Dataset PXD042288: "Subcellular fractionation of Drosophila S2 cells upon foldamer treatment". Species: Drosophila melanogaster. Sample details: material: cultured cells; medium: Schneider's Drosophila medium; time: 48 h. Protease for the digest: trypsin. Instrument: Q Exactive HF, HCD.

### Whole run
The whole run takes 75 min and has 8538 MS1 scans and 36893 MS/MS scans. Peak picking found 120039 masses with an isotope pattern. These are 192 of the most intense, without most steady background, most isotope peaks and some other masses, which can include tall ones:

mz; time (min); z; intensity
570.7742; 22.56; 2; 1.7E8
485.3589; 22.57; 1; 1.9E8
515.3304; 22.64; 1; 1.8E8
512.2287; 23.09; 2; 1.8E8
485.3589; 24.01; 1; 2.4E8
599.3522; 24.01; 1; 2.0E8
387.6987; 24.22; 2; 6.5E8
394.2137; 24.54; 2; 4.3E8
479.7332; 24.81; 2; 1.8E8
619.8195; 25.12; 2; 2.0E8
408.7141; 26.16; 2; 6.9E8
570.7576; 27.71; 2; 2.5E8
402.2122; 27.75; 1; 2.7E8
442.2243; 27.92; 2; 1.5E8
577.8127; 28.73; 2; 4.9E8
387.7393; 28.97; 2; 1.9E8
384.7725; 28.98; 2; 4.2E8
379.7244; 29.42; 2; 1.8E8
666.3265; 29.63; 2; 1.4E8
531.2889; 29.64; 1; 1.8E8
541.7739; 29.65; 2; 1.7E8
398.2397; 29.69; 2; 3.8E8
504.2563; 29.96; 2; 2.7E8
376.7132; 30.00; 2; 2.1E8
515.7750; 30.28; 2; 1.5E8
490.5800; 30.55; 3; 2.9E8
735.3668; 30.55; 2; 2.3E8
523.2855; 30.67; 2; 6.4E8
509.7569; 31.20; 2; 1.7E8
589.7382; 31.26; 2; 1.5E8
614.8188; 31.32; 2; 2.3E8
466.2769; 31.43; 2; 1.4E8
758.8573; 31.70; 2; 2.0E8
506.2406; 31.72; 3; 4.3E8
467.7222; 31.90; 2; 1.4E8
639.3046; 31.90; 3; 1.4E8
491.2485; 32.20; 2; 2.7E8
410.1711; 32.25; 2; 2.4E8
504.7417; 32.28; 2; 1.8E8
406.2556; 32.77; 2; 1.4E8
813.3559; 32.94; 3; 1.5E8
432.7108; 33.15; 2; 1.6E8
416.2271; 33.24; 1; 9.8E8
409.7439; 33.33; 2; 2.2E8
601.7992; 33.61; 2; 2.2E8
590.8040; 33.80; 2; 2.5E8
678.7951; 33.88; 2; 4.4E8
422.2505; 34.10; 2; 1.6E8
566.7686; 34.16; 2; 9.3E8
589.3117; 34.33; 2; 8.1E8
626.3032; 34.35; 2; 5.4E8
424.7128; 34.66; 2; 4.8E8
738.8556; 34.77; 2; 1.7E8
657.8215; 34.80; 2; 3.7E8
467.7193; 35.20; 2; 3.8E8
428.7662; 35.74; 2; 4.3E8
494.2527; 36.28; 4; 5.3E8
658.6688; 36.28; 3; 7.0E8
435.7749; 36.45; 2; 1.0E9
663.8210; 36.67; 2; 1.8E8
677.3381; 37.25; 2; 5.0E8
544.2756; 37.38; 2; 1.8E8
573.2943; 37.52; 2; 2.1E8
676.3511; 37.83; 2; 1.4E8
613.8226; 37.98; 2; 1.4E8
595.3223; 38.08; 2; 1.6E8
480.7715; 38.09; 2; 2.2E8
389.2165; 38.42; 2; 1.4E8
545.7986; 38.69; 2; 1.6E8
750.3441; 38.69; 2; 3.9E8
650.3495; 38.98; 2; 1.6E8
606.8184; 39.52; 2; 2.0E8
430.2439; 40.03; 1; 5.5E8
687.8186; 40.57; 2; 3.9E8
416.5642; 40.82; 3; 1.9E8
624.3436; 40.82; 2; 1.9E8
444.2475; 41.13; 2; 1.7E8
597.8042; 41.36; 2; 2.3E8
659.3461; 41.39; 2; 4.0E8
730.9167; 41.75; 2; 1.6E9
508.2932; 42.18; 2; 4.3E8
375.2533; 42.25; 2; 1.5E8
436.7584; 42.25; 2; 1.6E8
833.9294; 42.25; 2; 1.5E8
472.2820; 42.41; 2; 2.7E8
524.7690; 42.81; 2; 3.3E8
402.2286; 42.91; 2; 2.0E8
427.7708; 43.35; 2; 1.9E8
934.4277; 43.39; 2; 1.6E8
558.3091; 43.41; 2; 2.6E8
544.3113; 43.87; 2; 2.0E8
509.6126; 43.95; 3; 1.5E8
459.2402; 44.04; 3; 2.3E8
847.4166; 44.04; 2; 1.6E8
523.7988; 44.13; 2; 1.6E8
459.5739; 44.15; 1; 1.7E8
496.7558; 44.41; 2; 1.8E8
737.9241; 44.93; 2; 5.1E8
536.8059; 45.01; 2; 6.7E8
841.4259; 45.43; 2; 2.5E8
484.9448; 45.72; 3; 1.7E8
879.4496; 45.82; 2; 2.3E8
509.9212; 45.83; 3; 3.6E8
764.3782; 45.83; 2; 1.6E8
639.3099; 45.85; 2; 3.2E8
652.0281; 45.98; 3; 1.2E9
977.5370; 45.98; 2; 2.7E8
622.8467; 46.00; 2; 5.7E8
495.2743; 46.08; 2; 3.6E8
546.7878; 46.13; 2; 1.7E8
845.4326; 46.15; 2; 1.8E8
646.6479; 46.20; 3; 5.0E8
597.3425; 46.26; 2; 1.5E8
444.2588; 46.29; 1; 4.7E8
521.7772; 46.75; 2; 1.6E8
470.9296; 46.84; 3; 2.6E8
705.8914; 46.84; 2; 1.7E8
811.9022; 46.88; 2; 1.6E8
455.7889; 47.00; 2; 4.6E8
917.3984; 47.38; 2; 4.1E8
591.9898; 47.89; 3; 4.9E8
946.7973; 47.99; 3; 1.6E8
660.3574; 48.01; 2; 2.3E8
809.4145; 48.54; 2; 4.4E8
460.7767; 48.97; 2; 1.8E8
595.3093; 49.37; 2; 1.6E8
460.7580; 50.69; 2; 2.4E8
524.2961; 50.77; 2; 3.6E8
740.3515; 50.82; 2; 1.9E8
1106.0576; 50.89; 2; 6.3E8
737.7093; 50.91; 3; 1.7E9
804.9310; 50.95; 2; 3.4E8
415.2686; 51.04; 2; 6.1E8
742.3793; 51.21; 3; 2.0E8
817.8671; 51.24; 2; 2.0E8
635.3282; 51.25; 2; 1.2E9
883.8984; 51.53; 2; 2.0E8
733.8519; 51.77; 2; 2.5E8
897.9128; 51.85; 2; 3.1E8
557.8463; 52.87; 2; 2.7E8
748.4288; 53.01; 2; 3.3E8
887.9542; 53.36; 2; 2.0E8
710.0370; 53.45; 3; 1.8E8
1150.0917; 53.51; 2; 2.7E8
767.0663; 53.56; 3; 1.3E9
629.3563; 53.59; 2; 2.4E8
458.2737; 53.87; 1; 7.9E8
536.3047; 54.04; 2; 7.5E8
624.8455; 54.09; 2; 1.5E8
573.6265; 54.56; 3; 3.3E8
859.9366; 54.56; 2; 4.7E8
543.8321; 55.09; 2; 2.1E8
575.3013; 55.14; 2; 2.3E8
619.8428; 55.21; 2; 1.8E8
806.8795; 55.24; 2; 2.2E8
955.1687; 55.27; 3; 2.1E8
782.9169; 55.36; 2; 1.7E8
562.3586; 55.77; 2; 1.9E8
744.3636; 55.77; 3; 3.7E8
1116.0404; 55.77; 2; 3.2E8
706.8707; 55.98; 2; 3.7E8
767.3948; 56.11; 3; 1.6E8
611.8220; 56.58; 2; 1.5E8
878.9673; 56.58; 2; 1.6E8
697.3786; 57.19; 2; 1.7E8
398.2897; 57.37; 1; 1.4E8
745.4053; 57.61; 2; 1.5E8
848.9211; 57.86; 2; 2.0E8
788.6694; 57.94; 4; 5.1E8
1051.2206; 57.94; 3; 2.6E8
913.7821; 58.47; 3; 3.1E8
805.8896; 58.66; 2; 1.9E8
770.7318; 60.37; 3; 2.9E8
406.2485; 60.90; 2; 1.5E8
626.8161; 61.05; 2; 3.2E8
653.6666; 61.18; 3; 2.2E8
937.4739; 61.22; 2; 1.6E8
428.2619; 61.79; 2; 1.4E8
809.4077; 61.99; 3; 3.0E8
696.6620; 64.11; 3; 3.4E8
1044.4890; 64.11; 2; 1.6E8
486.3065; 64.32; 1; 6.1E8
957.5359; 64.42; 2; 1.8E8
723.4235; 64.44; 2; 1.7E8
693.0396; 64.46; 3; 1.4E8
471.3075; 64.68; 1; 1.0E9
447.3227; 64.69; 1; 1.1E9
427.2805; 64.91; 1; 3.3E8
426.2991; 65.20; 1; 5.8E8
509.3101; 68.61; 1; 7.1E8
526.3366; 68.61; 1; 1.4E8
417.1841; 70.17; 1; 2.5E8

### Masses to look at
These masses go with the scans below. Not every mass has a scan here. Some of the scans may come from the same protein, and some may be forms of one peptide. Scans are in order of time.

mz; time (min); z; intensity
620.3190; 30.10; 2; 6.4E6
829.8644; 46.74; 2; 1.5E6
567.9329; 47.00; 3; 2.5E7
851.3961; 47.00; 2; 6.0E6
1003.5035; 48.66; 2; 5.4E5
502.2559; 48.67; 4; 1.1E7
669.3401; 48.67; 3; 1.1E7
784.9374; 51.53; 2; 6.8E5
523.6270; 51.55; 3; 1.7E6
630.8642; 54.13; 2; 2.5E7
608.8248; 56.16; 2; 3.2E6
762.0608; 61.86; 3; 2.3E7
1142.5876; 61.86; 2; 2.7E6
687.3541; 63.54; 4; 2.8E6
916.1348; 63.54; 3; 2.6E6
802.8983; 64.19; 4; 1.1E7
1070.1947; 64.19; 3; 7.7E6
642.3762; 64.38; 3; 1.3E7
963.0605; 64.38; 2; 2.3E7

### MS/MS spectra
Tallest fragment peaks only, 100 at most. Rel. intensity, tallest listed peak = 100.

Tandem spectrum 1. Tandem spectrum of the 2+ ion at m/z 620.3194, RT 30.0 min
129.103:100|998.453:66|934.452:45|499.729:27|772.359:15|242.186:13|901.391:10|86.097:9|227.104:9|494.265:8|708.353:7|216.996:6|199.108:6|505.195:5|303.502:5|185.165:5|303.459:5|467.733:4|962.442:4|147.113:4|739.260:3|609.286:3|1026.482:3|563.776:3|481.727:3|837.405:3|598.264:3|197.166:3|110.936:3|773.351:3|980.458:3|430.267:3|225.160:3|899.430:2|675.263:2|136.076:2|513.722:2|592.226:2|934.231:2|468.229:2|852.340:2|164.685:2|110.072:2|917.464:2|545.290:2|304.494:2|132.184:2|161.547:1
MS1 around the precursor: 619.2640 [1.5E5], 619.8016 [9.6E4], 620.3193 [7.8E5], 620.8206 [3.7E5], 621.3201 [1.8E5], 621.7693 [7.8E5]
Candidate sequences:
  LKPEYDSM[Oxidation]LK [firm, 99%]
Peaks accounted for: immonium L/I 86.097, y1-H2O+ 129.103, immonium Y 136.076, y1+ 147.113, int. PE-CO 199.108, b2-NH3+ 225.160, int. PE 227.104, b2+ 242.186, y4-CH4SO+ 430.267, y8-CH4SO++ 467.733, y4+ 494.265, y8++ 499.729, int. PEYD 505.195, y5-CH4SO+ 545.290, y9++ 563.776, int. PEYDS 592.226, y5+ 609.286, y6-CH4SO+ 708.353, int. PEYDSM[Oxidation] 739.260, y6+ 772.359, y7-CH4SO+ 837.405, y7+ 901.391, y8-CH4SO+ 934.452, b8-H2O+ 962.442, y8+ 998.453

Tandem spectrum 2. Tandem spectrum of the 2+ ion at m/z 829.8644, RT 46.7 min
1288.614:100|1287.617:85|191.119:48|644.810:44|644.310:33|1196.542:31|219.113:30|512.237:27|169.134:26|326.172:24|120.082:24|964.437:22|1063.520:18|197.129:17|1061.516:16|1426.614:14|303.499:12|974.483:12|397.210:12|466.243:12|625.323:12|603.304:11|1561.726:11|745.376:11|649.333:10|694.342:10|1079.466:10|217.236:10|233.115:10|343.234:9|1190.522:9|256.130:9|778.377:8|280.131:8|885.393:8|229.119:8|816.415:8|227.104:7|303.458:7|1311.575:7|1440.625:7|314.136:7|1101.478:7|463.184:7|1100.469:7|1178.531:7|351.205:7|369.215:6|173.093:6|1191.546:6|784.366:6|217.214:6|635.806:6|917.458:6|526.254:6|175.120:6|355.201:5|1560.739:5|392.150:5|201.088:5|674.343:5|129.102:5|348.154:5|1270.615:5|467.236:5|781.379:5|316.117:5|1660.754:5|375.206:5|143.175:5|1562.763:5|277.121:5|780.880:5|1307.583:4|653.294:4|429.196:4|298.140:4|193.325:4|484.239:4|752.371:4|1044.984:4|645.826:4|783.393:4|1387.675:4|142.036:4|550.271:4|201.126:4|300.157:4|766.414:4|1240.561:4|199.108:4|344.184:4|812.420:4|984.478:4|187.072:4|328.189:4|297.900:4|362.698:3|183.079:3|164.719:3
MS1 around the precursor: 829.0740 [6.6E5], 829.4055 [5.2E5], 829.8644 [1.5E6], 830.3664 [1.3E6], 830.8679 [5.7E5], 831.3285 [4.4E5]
Candidate sequences:
  AFEDPDVTHVEGEVD [firm, 99%]
Peaks accounted for: immonium F 120.082, a2+ 191.119, b2+ 219.113, y2+ 233.115, b3+ 348.154, b4+ 463.184, y8+ 885.393, y9+ 984.478, y11-H2O+ 1178.531, y11+ 1196.542, b11+ 1240.561, y12+ 1311.575, b13+ 1426.614, y13+ 1440.625

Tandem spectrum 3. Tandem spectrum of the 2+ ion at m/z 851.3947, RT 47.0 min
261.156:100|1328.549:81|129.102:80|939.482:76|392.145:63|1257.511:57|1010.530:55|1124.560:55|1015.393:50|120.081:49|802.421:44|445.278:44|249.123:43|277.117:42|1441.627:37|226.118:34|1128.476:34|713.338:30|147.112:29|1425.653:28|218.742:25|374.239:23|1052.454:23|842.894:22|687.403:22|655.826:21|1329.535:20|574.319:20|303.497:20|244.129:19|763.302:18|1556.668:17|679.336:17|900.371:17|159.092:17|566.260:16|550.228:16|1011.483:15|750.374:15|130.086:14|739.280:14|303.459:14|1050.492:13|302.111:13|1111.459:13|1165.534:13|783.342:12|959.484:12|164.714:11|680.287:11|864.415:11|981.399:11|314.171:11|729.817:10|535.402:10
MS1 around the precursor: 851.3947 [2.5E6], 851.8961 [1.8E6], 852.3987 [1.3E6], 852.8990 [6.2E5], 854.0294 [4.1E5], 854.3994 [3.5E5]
Candidate sequences:
  FEDWNAHDIEALNK [firm, 99%]
Peaks accounted for: immonium F 120.081, y1-H2O+ 129.102, y1-NH3+ 130.086, y1+ 147.112, immonium W 159.092, y2-NH3+ 244.129, a2+ 249.123, y2+ 261.156, b2+ 277.117, int. DW 302.111, int. IEA 314.171, y3+ 374.239, b3+ 392.145, y4+ 445.278, y5+ 574.319, y11++ 655.826, y6+ 687.403, y12++ 713.338, b6+ 763.302, y7+ 802.421, prec-NH3++ 842.894, b7+ 900.371, y8+ 939.482, y9+ 1010.530, b8+ 1015.393, b9-NH3+ 1111.459, y10+ 1124.560, b9+ 1128.476, b10+ 1257.511, b11+ 1328.549, y12+ 1425.653, b12+ 1441.627

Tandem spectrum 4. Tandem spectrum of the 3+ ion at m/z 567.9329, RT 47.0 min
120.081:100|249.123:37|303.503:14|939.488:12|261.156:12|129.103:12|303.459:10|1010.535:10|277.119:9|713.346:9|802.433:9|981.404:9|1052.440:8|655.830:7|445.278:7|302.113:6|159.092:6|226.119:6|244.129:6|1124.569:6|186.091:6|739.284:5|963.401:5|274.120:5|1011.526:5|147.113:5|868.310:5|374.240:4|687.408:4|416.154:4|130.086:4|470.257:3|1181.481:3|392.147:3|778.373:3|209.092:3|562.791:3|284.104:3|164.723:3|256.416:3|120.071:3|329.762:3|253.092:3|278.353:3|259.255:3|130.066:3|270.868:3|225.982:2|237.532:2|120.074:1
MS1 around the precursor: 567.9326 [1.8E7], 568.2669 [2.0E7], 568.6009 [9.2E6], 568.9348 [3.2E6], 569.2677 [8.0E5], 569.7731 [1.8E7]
Same neutral mass as scan 3, in a different charge state and at about the same time. Shared peaks include that scan's y4+, y6+, y7+, y8+, y9+, y10+, y11++ and y12++.
Candidate sequences:
  FEDWNAHDIEALNK [firm, 99%]
Peaks accounted for: immonium F 120.081, y1-H2O+ 129.103, y1-NH3+ 130.086, y1+ 147.113, immonium W 159.092, y2-NH3+ 244.129, a2+ 249.123, int. HD 253.092, y2+ 261.156, int. DW-CO 274.120, b2+ 277.119, int. DW 302.113, y3+ 374.240, b3+ 392.147, y4+ 445.278, y8++ 470.257, y10++ 562.791, y11++ 655.830, y6+ 687.408, y12++ 713.346, y7+ 802.433, y8+ 939.488, y9+ 1010.535, y10+ 1124.569

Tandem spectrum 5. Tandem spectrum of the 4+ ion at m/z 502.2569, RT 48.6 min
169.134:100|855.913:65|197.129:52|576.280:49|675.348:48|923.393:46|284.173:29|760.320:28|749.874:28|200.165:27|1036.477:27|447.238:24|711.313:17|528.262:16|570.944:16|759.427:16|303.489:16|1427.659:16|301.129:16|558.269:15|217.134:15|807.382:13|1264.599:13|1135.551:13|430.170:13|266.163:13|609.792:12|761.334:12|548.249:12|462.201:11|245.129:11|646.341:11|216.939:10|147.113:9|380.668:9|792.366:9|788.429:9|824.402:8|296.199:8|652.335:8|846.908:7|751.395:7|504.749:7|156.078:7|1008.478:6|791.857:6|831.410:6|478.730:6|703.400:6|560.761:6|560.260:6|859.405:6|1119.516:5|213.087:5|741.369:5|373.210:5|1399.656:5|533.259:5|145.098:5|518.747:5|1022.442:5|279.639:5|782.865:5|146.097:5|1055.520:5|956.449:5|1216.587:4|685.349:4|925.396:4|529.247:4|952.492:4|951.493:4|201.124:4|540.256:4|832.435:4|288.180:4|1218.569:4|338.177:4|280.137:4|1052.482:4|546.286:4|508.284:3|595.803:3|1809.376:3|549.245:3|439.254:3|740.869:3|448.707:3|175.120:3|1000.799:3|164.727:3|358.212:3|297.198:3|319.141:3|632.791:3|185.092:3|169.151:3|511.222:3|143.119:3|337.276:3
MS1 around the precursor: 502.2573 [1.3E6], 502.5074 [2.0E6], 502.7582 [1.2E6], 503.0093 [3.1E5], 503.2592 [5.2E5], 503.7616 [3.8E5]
Candidate sequences:
  VPVPDERFDYLVEYHK [firm, 99%]
Peaks accounted for: y1+ 147.113, a2+ 169.134, int. PD-CO 185.092, b2+ 197.129, int. PD 213.087, y2-H2O+ 266.163, y4-H2O++ 279.639, y2+ 284.173, b3+ 296.199, int. YH 301.129, y5++ 338.177, y3+ 447.238, b5+ 508.284, b9++ 528.262, int. DERF 548.249, y4-H2O+ 558.269, y13+++ 570.944, y4+ 576.280, b10++ 609.792, y5+ 675.348, y10++ 685.349, y11-H2O++ 740.869, y11-NH3++ 741.369, y11++ 749.874, y6+ 788.429, y12++ 807.382, y13-H2O++ 846.908, y13++ 855.913, y7+ 951.493, y7+ iso1 952.492, b9+ 1055.520, b10+ 1218.569

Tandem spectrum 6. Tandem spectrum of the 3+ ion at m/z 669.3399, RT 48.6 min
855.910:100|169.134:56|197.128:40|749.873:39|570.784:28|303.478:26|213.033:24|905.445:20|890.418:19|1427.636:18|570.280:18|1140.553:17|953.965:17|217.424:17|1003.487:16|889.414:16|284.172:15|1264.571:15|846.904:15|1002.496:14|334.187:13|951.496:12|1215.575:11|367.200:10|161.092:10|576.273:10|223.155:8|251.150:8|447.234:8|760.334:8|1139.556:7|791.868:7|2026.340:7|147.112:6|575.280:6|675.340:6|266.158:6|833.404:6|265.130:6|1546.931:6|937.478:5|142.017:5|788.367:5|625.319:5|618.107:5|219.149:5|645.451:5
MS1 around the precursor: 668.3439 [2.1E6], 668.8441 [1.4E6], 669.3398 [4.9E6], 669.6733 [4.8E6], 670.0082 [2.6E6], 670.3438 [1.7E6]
Same neutral mass as scan 5, in a different charge state and at about the same time. The peaks in common include scan 5's y1+, y2+, y3+, y4+, y5+, y7+, y11++ and y13++.
Candidate sequences:
  VPVPDERFDYLVEYHK [firm, 99%]
Peaks accounted for: y1+ 147.112, a2+ 169.134, b2+ 197.128, y2-H2O+ 266.158, y2+ 284.172, y3+ 447.234, y4+ 576.273, y5+ 675.340, y11++ 749.873, y13-H2O++ 846.904, y13++ 855.910, y14++ 905.445, y7+ 951.496, y15++ 953.965

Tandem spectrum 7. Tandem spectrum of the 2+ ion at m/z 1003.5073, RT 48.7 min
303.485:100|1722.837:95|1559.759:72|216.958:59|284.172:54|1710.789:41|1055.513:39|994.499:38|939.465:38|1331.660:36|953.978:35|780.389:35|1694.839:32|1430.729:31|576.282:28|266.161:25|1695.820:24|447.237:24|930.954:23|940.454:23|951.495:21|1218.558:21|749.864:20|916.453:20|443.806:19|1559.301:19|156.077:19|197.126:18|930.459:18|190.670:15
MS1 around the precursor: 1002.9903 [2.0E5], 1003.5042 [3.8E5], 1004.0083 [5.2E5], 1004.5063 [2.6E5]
The same neutral mass as scan 5, in a different charge state and at about the same time. Shared peaks include scan 5's b2+, b9+, b10+, y2+, y3+, y4+, y7+ and y11++.
Candidate sequences:
  VPVPDERFDYLVEYHK [firm, 99%]
Peaks accounted for: b2+ 197.126, y2-H2O+ 266.161, y2+ 284.172, y3+ 447.237, y4+ 576.282, y11++ 749.864, b13++ 780.389, b15++ 930.459, b15++ iso1 930.954, y7+ 951.495, y15++ 953.978, prec-H2O++ 994.499, b9+ 1055.513, b10+ 1218.558, b11+ 1331.660, b12+ 1430.729, b13+ 1559.759, a14+ 1694.839, y13+ 1710.789, b14+ 1722.837

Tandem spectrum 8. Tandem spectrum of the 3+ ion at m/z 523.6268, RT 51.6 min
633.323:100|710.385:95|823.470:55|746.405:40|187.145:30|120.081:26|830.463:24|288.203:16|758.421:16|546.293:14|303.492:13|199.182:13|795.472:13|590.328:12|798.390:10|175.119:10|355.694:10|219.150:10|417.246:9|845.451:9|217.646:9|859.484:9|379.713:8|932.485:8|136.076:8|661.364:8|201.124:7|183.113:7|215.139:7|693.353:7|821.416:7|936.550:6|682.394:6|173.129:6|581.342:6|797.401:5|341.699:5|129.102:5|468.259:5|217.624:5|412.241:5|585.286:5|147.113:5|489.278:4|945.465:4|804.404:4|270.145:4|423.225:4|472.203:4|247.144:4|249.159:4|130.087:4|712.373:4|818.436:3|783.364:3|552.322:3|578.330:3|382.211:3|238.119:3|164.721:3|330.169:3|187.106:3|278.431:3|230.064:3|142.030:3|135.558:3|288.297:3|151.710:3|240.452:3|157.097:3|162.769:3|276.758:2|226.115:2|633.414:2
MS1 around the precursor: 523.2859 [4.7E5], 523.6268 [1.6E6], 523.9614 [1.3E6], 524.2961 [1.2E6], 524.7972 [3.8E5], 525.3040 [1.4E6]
Candidate sequences:
  PVRDLEIISEELR [firm, 99%]
Peaks accounted for: int. IS-CO 173.129, y1+ 175.119, int. IS-H2O 183.113, int. IS 201.124, y2+ 288.203, int. ISE 330.169, b6++ 355.694, b7++ 412.241, y3+ 417.246, b4+ 468.259, y4+ 546.293, b5+ 581.342, y5+ 633.323, a6+ 682.394, b6-NH3+ 693.353, b6+ 710.385, y6+ 746.405, a7+ 795.472, b7+ 823.470, y7+ 859.484, b8+ 936.550

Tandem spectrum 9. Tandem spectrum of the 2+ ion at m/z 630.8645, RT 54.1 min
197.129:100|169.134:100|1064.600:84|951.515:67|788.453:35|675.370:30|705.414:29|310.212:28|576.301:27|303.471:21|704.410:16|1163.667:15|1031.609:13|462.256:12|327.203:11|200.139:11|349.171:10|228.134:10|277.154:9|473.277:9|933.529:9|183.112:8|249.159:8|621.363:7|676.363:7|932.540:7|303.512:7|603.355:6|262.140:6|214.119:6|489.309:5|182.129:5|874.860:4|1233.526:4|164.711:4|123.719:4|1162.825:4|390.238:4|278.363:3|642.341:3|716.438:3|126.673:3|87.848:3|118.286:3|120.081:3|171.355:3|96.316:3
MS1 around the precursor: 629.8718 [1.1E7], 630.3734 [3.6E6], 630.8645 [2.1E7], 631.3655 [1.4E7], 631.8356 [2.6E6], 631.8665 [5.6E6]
Candidate sequences:
  PVIYLVNLSDK [firm, 99%]
Peaks accounted for: a2+ 169.134, b2+ 197.129, int. NL-CO 200.139, int. VN 214.119, int. NL 228.134, int. IY-CO 249.159, y2+ 262.140, int. IY 277.154, b3+ 310.212, int. LVN 327.203, y3+ 349.171, int. IYL 390.238, y4+ 462.256, b4+ 473.277, int. VIYL 489.309, y5+ 576.301, y6+ 675.370, y7+ 788.453, y8+ 951.515, y9+ 1064.600, y10+ 1163.667

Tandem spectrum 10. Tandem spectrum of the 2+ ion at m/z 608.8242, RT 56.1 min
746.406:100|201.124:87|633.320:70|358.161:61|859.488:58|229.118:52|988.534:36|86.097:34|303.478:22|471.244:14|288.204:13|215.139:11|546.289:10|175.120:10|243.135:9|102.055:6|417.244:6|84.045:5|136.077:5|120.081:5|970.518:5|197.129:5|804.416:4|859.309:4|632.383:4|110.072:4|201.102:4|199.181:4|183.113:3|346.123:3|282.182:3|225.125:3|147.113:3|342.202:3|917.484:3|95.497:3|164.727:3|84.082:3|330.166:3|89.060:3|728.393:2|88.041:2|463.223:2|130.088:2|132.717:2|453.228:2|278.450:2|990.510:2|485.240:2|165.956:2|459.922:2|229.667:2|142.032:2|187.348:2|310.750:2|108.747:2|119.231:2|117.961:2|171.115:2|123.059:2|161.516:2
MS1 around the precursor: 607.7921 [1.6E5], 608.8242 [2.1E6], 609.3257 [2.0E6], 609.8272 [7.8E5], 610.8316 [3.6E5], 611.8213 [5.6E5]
Compared with scan 8, the neutral mass is about 352.22 Da lighter. Recurring here: that scan's y1+, y2+, y3+, y4+, y5+, y6+ and y7+. Shifted by that mass: scan 8's b5+ to 229.118 (b2+ here), b6+ to 358.161 (b3+ here), b7+ to 471.244 (b4+ here).
Candidate sequences:
  DLEIISEELR [firm, 99%]
Peaks accounted for: immonium E-H2O 84.045, immonium L/I 86.097, a1+ 88.041, immonium E 102.055, y1+ 175.120, a2+ 201.124, int. LE-CO 215.139, int. LE-H2O 225.125, b2+ 229.118, int. LE 243.135, y2+ 288.204, a3+ 330.166, int. SEE 346.123, b3+ 358.161, y3+ 417.244, b4+ 471.244, y4+ 546.289, y5+ 633.320, y6-H2O+ 728.393, y6+ 746.406, y7+ 859.488, y8-H2O+ 970.518, y8+ 988.534

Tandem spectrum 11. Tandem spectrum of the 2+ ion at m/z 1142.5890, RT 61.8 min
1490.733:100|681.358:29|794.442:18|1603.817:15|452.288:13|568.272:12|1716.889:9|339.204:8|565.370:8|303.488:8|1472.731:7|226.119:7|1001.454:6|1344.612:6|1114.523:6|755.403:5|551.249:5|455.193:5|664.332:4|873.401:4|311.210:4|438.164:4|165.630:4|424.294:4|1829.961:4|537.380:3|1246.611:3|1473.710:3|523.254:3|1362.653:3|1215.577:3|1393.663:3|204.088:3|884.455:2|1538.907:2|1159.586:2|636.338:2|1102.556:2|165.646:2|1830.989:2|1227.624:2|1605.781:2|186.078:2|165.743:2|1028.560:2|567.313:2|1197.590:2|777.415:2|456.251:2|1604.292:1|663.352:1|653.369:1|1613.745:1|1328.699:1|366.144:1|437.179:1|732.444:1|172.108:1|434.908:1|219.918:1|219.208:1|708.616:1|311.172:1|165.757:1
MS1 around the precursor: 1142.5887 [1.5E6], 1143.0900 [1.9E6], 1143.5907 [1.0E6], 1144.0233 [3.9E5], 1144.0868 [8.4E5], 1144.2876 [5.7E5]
Candidate sequences:
  NDPGALLIPFSGAFEHQLTEK [firm, 99%]
Peaks accounted for: int. PGA 226.119, int. PGAL 339.204, b4-H2O+ 366.144, b5-H2O+ 437.179, b5-NH3+ 438.164, int. PGALL 452.288, b5+ 455.193, b6-NH3+ 551.249, int. PGALLI 565.370, b6+ 568.272, b7-H2O+ 663.352, b7-NH3+ 664.332, b7+ 681.358, y6+ 755.403, b8-NH3+ 777.415, b8+ 794.442, y7+ 884.455, y9+ 1102.556, y10+ 1159.586, y11+ 1246.611, y12+ 1393.663, y13-H2O+ 1472.731, y13-NH3+ 1473.710, y13+ 1490.733, y14+ 1603.817, y15+ 1716.889, y16+ 1829.961

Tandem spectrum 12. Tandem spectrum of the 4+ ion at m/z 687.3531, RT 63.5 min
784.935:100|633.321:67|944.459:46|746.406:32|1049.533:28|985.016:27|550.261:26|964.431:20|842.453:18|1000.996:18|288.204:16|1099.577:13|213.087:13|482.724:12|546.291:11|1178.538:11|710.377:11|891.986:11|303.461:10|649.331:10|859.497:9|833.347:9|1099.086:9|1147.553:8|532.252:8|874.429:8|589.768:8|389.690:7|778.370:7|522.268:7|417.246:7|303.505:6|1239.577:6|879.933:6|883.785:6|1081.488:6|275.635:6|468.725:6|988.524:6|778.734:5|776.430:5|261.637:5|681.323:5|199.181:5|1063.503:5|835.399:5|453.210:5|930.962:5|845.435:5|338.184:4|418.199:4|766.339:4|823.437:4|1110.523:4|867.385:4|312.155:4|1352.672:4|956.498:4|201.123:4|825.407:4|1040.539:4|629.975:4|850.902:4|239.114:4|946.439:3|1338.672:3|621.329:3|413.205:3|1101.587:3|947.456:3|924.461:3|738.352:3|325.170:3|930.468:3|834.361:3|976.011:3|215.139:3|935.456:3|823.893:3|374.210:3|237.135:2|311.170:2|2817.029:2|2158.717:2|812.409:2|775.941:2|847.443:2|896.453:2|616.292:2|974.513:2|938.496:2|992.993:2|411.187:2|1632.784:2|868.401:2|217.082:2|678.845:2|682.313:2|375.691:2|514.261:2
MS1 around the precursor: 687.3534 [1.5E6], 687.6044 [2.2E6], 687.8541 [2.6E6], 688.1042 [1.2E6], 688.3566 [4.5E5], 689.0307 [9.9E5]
Compared with scan 8, this peptide measures about 1177.52 Da heavier. The peaks in common include that scan's y2+, y3+, y4+, y5+, y6+ and y7+. Moved by the same mass, divided by the ion's charge: scan 8's b6++ to 944.459 (b17++ here), b7++ to 1000.996 (b18++ here).
Candidate sequences:
  PDVTHVEGEVDPVRDLEIISEELR [firm, 99%]
Peaks accounted for: int. VT 201.123, b2+ 213.087, int. SE 217.082, int. HV 237.135, int. TH 239.114, b5++ 275.635, y2+ 288.204, b3+ 312.155, b6++ 325.170, int. VTH 338.184, b7++ 389.690, b4+ 413.205, y3+ 417.246, b8++ 418.199, int. DVTH 453.210, b9++ 482.724, int. RDLE 514.261, a5+ 522.268, b10++ 532.252, y4+ 546.291, b5+ 550.261, b11++ 589.768, y5-NH3+ 616.292, b17+++ 629.975, y5+ 633.321, b6+ 649.331, y6+ 746.406, y13-H2O++ 775.941, y13-NH3++ 776.430, b7+ 778.370, y20+++ 778.734, y13++ 784.935, y21+++ 812.409, b8+ 835.399, y14++ 842.453, y22+++ 845.435, y7+ 859.497, b16++ 879.933, y23+++ 883.785, y15++ 891.986, b17-H2O++ 935.456, b17++ 944.459, b9-H2O+ 946.439, y16++ 956.498, b9+ 964.431, y17-H2O++ 976.011, y17++ 985.016, y8+ 988.524, b18++ 1000.996, y18-H2O++ 1040.539, y18++ 1049.533, b10+ 1063.503, y19++ 1099.086, b11+ 1178.538

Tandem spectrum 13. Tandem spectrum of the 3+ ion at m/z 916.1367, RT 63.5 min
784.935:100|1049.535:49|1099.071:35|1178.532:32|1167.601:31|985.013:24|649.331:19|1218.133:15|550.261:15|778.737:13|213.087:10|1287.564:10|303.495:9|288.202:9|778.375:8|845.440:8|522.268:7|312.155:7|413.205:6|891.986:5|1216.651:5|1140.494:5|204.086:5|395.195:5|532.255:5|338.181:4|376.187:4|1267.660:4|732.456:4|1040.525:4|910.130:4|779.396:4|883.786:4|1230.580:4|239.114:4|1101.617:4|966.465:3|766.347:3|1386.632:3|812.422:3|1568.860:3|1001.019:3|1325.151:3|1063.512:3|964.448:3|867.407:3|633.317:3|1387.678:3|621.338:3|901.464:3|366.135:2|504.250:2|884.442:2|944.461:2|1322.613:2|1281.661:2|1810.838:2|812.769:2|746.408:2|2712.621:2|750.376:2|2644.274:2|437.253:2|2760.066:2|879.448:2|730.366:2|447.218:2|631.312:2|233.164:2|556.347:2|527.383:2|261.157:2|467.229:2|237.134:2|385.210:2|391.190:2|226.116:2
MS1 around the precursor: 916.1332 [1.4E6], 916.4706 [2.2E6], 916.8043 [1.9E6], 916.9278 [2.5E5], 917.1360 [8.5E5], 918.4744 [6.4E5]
The same neutral mass as scan 12, at another charge and at about the same time. Shared peaks include that scan's y13++, y15++, y17++, y18++, y19++, y21+++, y22+++ and y23+++.
Candidate sequences:
  PDVTHVEGEVDPVRDLEIISEELR [firm, 99%]
Peaks accounted for: b2+ 213.087, int. HV 237.134, int. TH 239.114, y2+ 288.202, b3+ 312.155, int. VTH 338.181, a4+ 385.210, b4-H2O+ 395.195, b4+ 413.205, int. VTHV 437.253, a5+ 522.268, b10++ 532.255, b5+ 550.261, a6+ 621.338, b6-H2O+ 631.312, y5+ 633.317, b6+ 649.331, y6+ 746.408, a7+ 750.376, b7+ 778.375, y13++ 784.935, y21+++ 812.422, y22+++ 845.440, y23+++ 883.786, y15++ 891.986, prec-H2O+++ 910.130, b17++ 944.461, b9+ 964.448, y17++ 985.013, y18-H2O++ 1040.525, y18++ 1049.535, b10+ 1063.512, y19++ 1099.071, y9+ 1101.617, y20++ 1167.601, b11+ 1178.532, y10+ 1216.651, y21++ 1218.133, y22++ 1267.660, y23++ 1325.151, y13+ 1568.860

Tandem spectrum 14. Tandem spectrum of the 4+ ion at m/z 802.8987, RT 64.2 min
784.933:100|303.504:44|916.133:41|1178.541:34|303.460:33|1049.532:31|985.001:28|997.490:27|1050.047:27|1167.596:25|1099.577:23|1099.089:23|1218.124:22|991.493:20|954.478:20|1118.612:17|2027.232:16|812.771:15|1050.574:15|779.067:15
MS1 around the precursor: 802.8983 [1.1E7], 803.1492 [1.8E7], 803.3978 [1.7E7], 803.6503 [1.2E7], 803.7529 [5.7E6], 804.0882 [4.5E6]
Against scan 13, the neutral mass is about 462.18 Da heavier. The peaks in common include scan 13's y13++, y17++, y18++, y20++ and y21++.
Candidate sequences:
  AFEDPDVTHVEGEVDPVRDLEIISEELR [good, 90%]
Peaks accounted for: y13++ 784.933, y24+++ 916.133, y25+++ 954.478, y17++ 985.001, y26+++ 997.490, y18++ 1049.532, y20++ 1167.596, y21++ 1218.124

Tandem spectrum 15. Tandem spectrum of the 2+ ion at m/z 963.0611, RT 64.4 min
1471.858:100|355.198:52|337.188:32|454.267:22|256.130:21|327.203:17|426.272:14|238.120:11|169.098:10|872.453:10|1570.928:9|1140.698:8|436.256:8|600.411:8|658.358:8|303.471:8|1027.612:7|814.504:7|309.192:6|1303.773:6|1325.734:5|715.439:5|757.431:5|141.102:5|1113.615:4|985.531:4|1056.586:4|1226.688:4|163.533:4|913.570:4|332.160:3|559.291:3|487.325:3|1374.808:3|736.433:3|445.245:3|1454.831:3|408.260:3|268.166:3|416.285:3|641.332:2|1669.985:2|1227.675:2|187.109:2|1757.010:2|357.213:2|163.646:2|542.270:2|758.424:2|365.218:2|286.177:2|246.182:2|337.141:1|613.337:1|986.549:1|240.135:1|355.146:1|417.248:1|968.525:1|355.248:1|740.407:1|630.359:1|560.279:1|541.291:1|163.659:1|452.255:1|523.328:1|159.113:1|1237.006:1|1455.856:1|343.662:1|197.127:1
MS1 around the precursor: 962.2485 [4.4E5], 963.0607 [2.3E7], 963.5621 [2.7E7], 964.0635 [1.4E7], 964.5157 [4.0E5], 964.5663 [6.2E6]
Candidate sequences:
  PASVVPAYLNVVDIAGLVK [firm, 99%]
Peaks accounted for: a2+ 141.102, int. SV-CO 159.113, b2+ 169.098, int. SV 187.109, int. VP 197.127, b3-H2O+ 238.120, y2+ 246.182, b3+ 256.130, int. VPA 268.166, int. SVV 286.177, a4+ 327.203, int. PAY 332.160, b4-H2O+ 337.188, b4+ 355.198, int. ASVV 357.213, y4+ 416.285, a5+ 426.272, b5-H2O+ 436.256, int. PAYL 445.245, b5+ 454.267, y5+ 487.325, int. PAYLN 559.291, y6+ 600.411, int. PAYLNV 658.358, y7+ 715.439, y14++ 736.433, y8+ 814.504, y9+ 913.570, y10+ 1027.612, y11+ 1140.698, y12+ 1303.773, b13+ 1325.734, y13+ 1374.808, y14-NH3+ 1454.831, y14+ 1471.858, y15+ 1570.928, y16+ 1669.985, y17+ 1757.010

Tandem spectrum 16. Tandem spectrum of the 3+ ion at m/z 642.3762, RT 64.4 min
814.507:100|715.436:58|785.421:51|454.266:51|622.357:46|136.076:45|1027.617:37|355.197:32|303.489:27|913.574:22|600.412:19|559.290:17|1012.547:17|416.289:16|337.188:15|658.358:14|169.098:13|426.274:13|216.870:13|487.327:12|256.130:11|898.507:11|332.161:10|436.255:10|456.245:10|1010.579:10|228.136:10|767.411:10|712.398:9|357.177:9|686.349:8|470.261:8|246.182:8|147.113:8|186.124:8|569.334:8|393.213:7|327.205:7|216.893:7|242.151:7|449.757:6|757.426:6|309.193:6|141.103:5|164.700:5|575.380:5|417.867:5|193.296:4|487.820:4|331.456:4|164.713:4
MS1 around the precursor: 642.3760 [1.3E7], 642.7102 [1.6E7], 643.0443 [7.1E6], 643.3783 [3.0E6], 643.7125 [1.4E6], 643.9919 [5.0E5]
Same neutral mass as scan 15, in a different charge state and at about the same time. Recurring here: that scan's y2+, y4+, y5+, y6+, y7+, y8+, y9+ and y10+.
Candidate sequences:
  PASVVPAYLNVVDIAGLVK [firm, 99%]
Peaks accounted for: immonium Y 136.076, a2+ 141.103, y1+ 147.113, b2+ 169.098, a3+ 228.136, int. IAG 242.151, y2+ 246.182, b3+ 256.130, a4+ 327.205, int. PAY 332.161, b4-H2O+ 337.188, b4+ 355.197, int. DIAG 357.177, y4+ 416.289, a5+ 426.274, b5-H2O+ 436.255, b5+ 454.266, y5+ 487.327, int. PAYLN 559.290, y6+ 600.412, b7+ 622.357, int. PAYLNV 658.358, y7+ 715.436, a8+ 757.426, b8-H2O+ 767.411, b8+ 785.421, y8+ 814.507, b9+ 898.507, y9+ 913.574, b10+ 1012.547, y10+ 1027.617

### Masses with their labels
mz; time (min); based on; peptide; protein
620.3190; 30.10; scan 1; LKPEYDSM[Oxidation]LK; CG1354
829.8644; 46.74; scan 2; AFEDPDVTHVEGEVD; CG1354
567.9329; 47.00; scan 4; FEDWNAHDIEALNK; CG1354
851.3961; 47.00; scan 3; FEDWNAHDIEALNK; CG1354
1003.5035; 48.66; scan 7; VPVPDERFDYLVEYHK; CG1354
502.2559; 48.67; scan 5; VPVPDERFDYLVEYHK; CG1354
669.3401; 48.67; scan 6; VPVPDERFDYLVEYHK; CG1354
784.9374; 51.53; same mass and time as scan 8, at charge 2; PVRDLEIISEELR; CG1354
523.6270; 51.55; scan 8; PVRDLEIISEELR; CG1354
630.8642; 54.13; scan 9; PVIYLVNLSDK; CG1354
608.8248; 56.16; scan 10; DLEIISEELR; CG1354
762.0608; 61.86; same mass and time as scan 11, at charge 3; NDPGALLIPFSGAFEHQLTEK; CG1354
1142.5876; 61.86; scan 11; NDPGALLIPFSGAFEHQLTEK; CG1354
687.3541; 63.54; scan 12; PDVTHVEGEVDPVRDLEIISEELR; CG1354
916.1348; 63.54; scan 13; PDVTHVEGEVDPVRDLEIISEELR; CG1354
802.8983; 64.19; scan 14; AFEDPDVTHVEGEVDPVRDLEIISEELR; CG1354
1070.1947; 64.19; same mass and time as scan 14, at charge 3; AFEDPDVTHVEGEVDPVRDLEIISEELR; CG1354
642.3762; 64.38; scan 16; PASVVPAYLNVVDIAGLVK; CG1354
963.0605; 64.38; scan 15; PASVVPAYLNVVDIAGLVK; CG1354

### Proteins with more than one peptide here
- Scans 1, 2, 3, 4, 5, 6, 7, 8, 9, 10, 11, 12, 13, 14, 15 and 16: 11 peptides of Obg-like ATPase 1 (CG1354, Q8SWU7). These scans cover residues 63-97, 125-152, 178-187, 201-214, 222-232 and 252-272 of its 397 residues.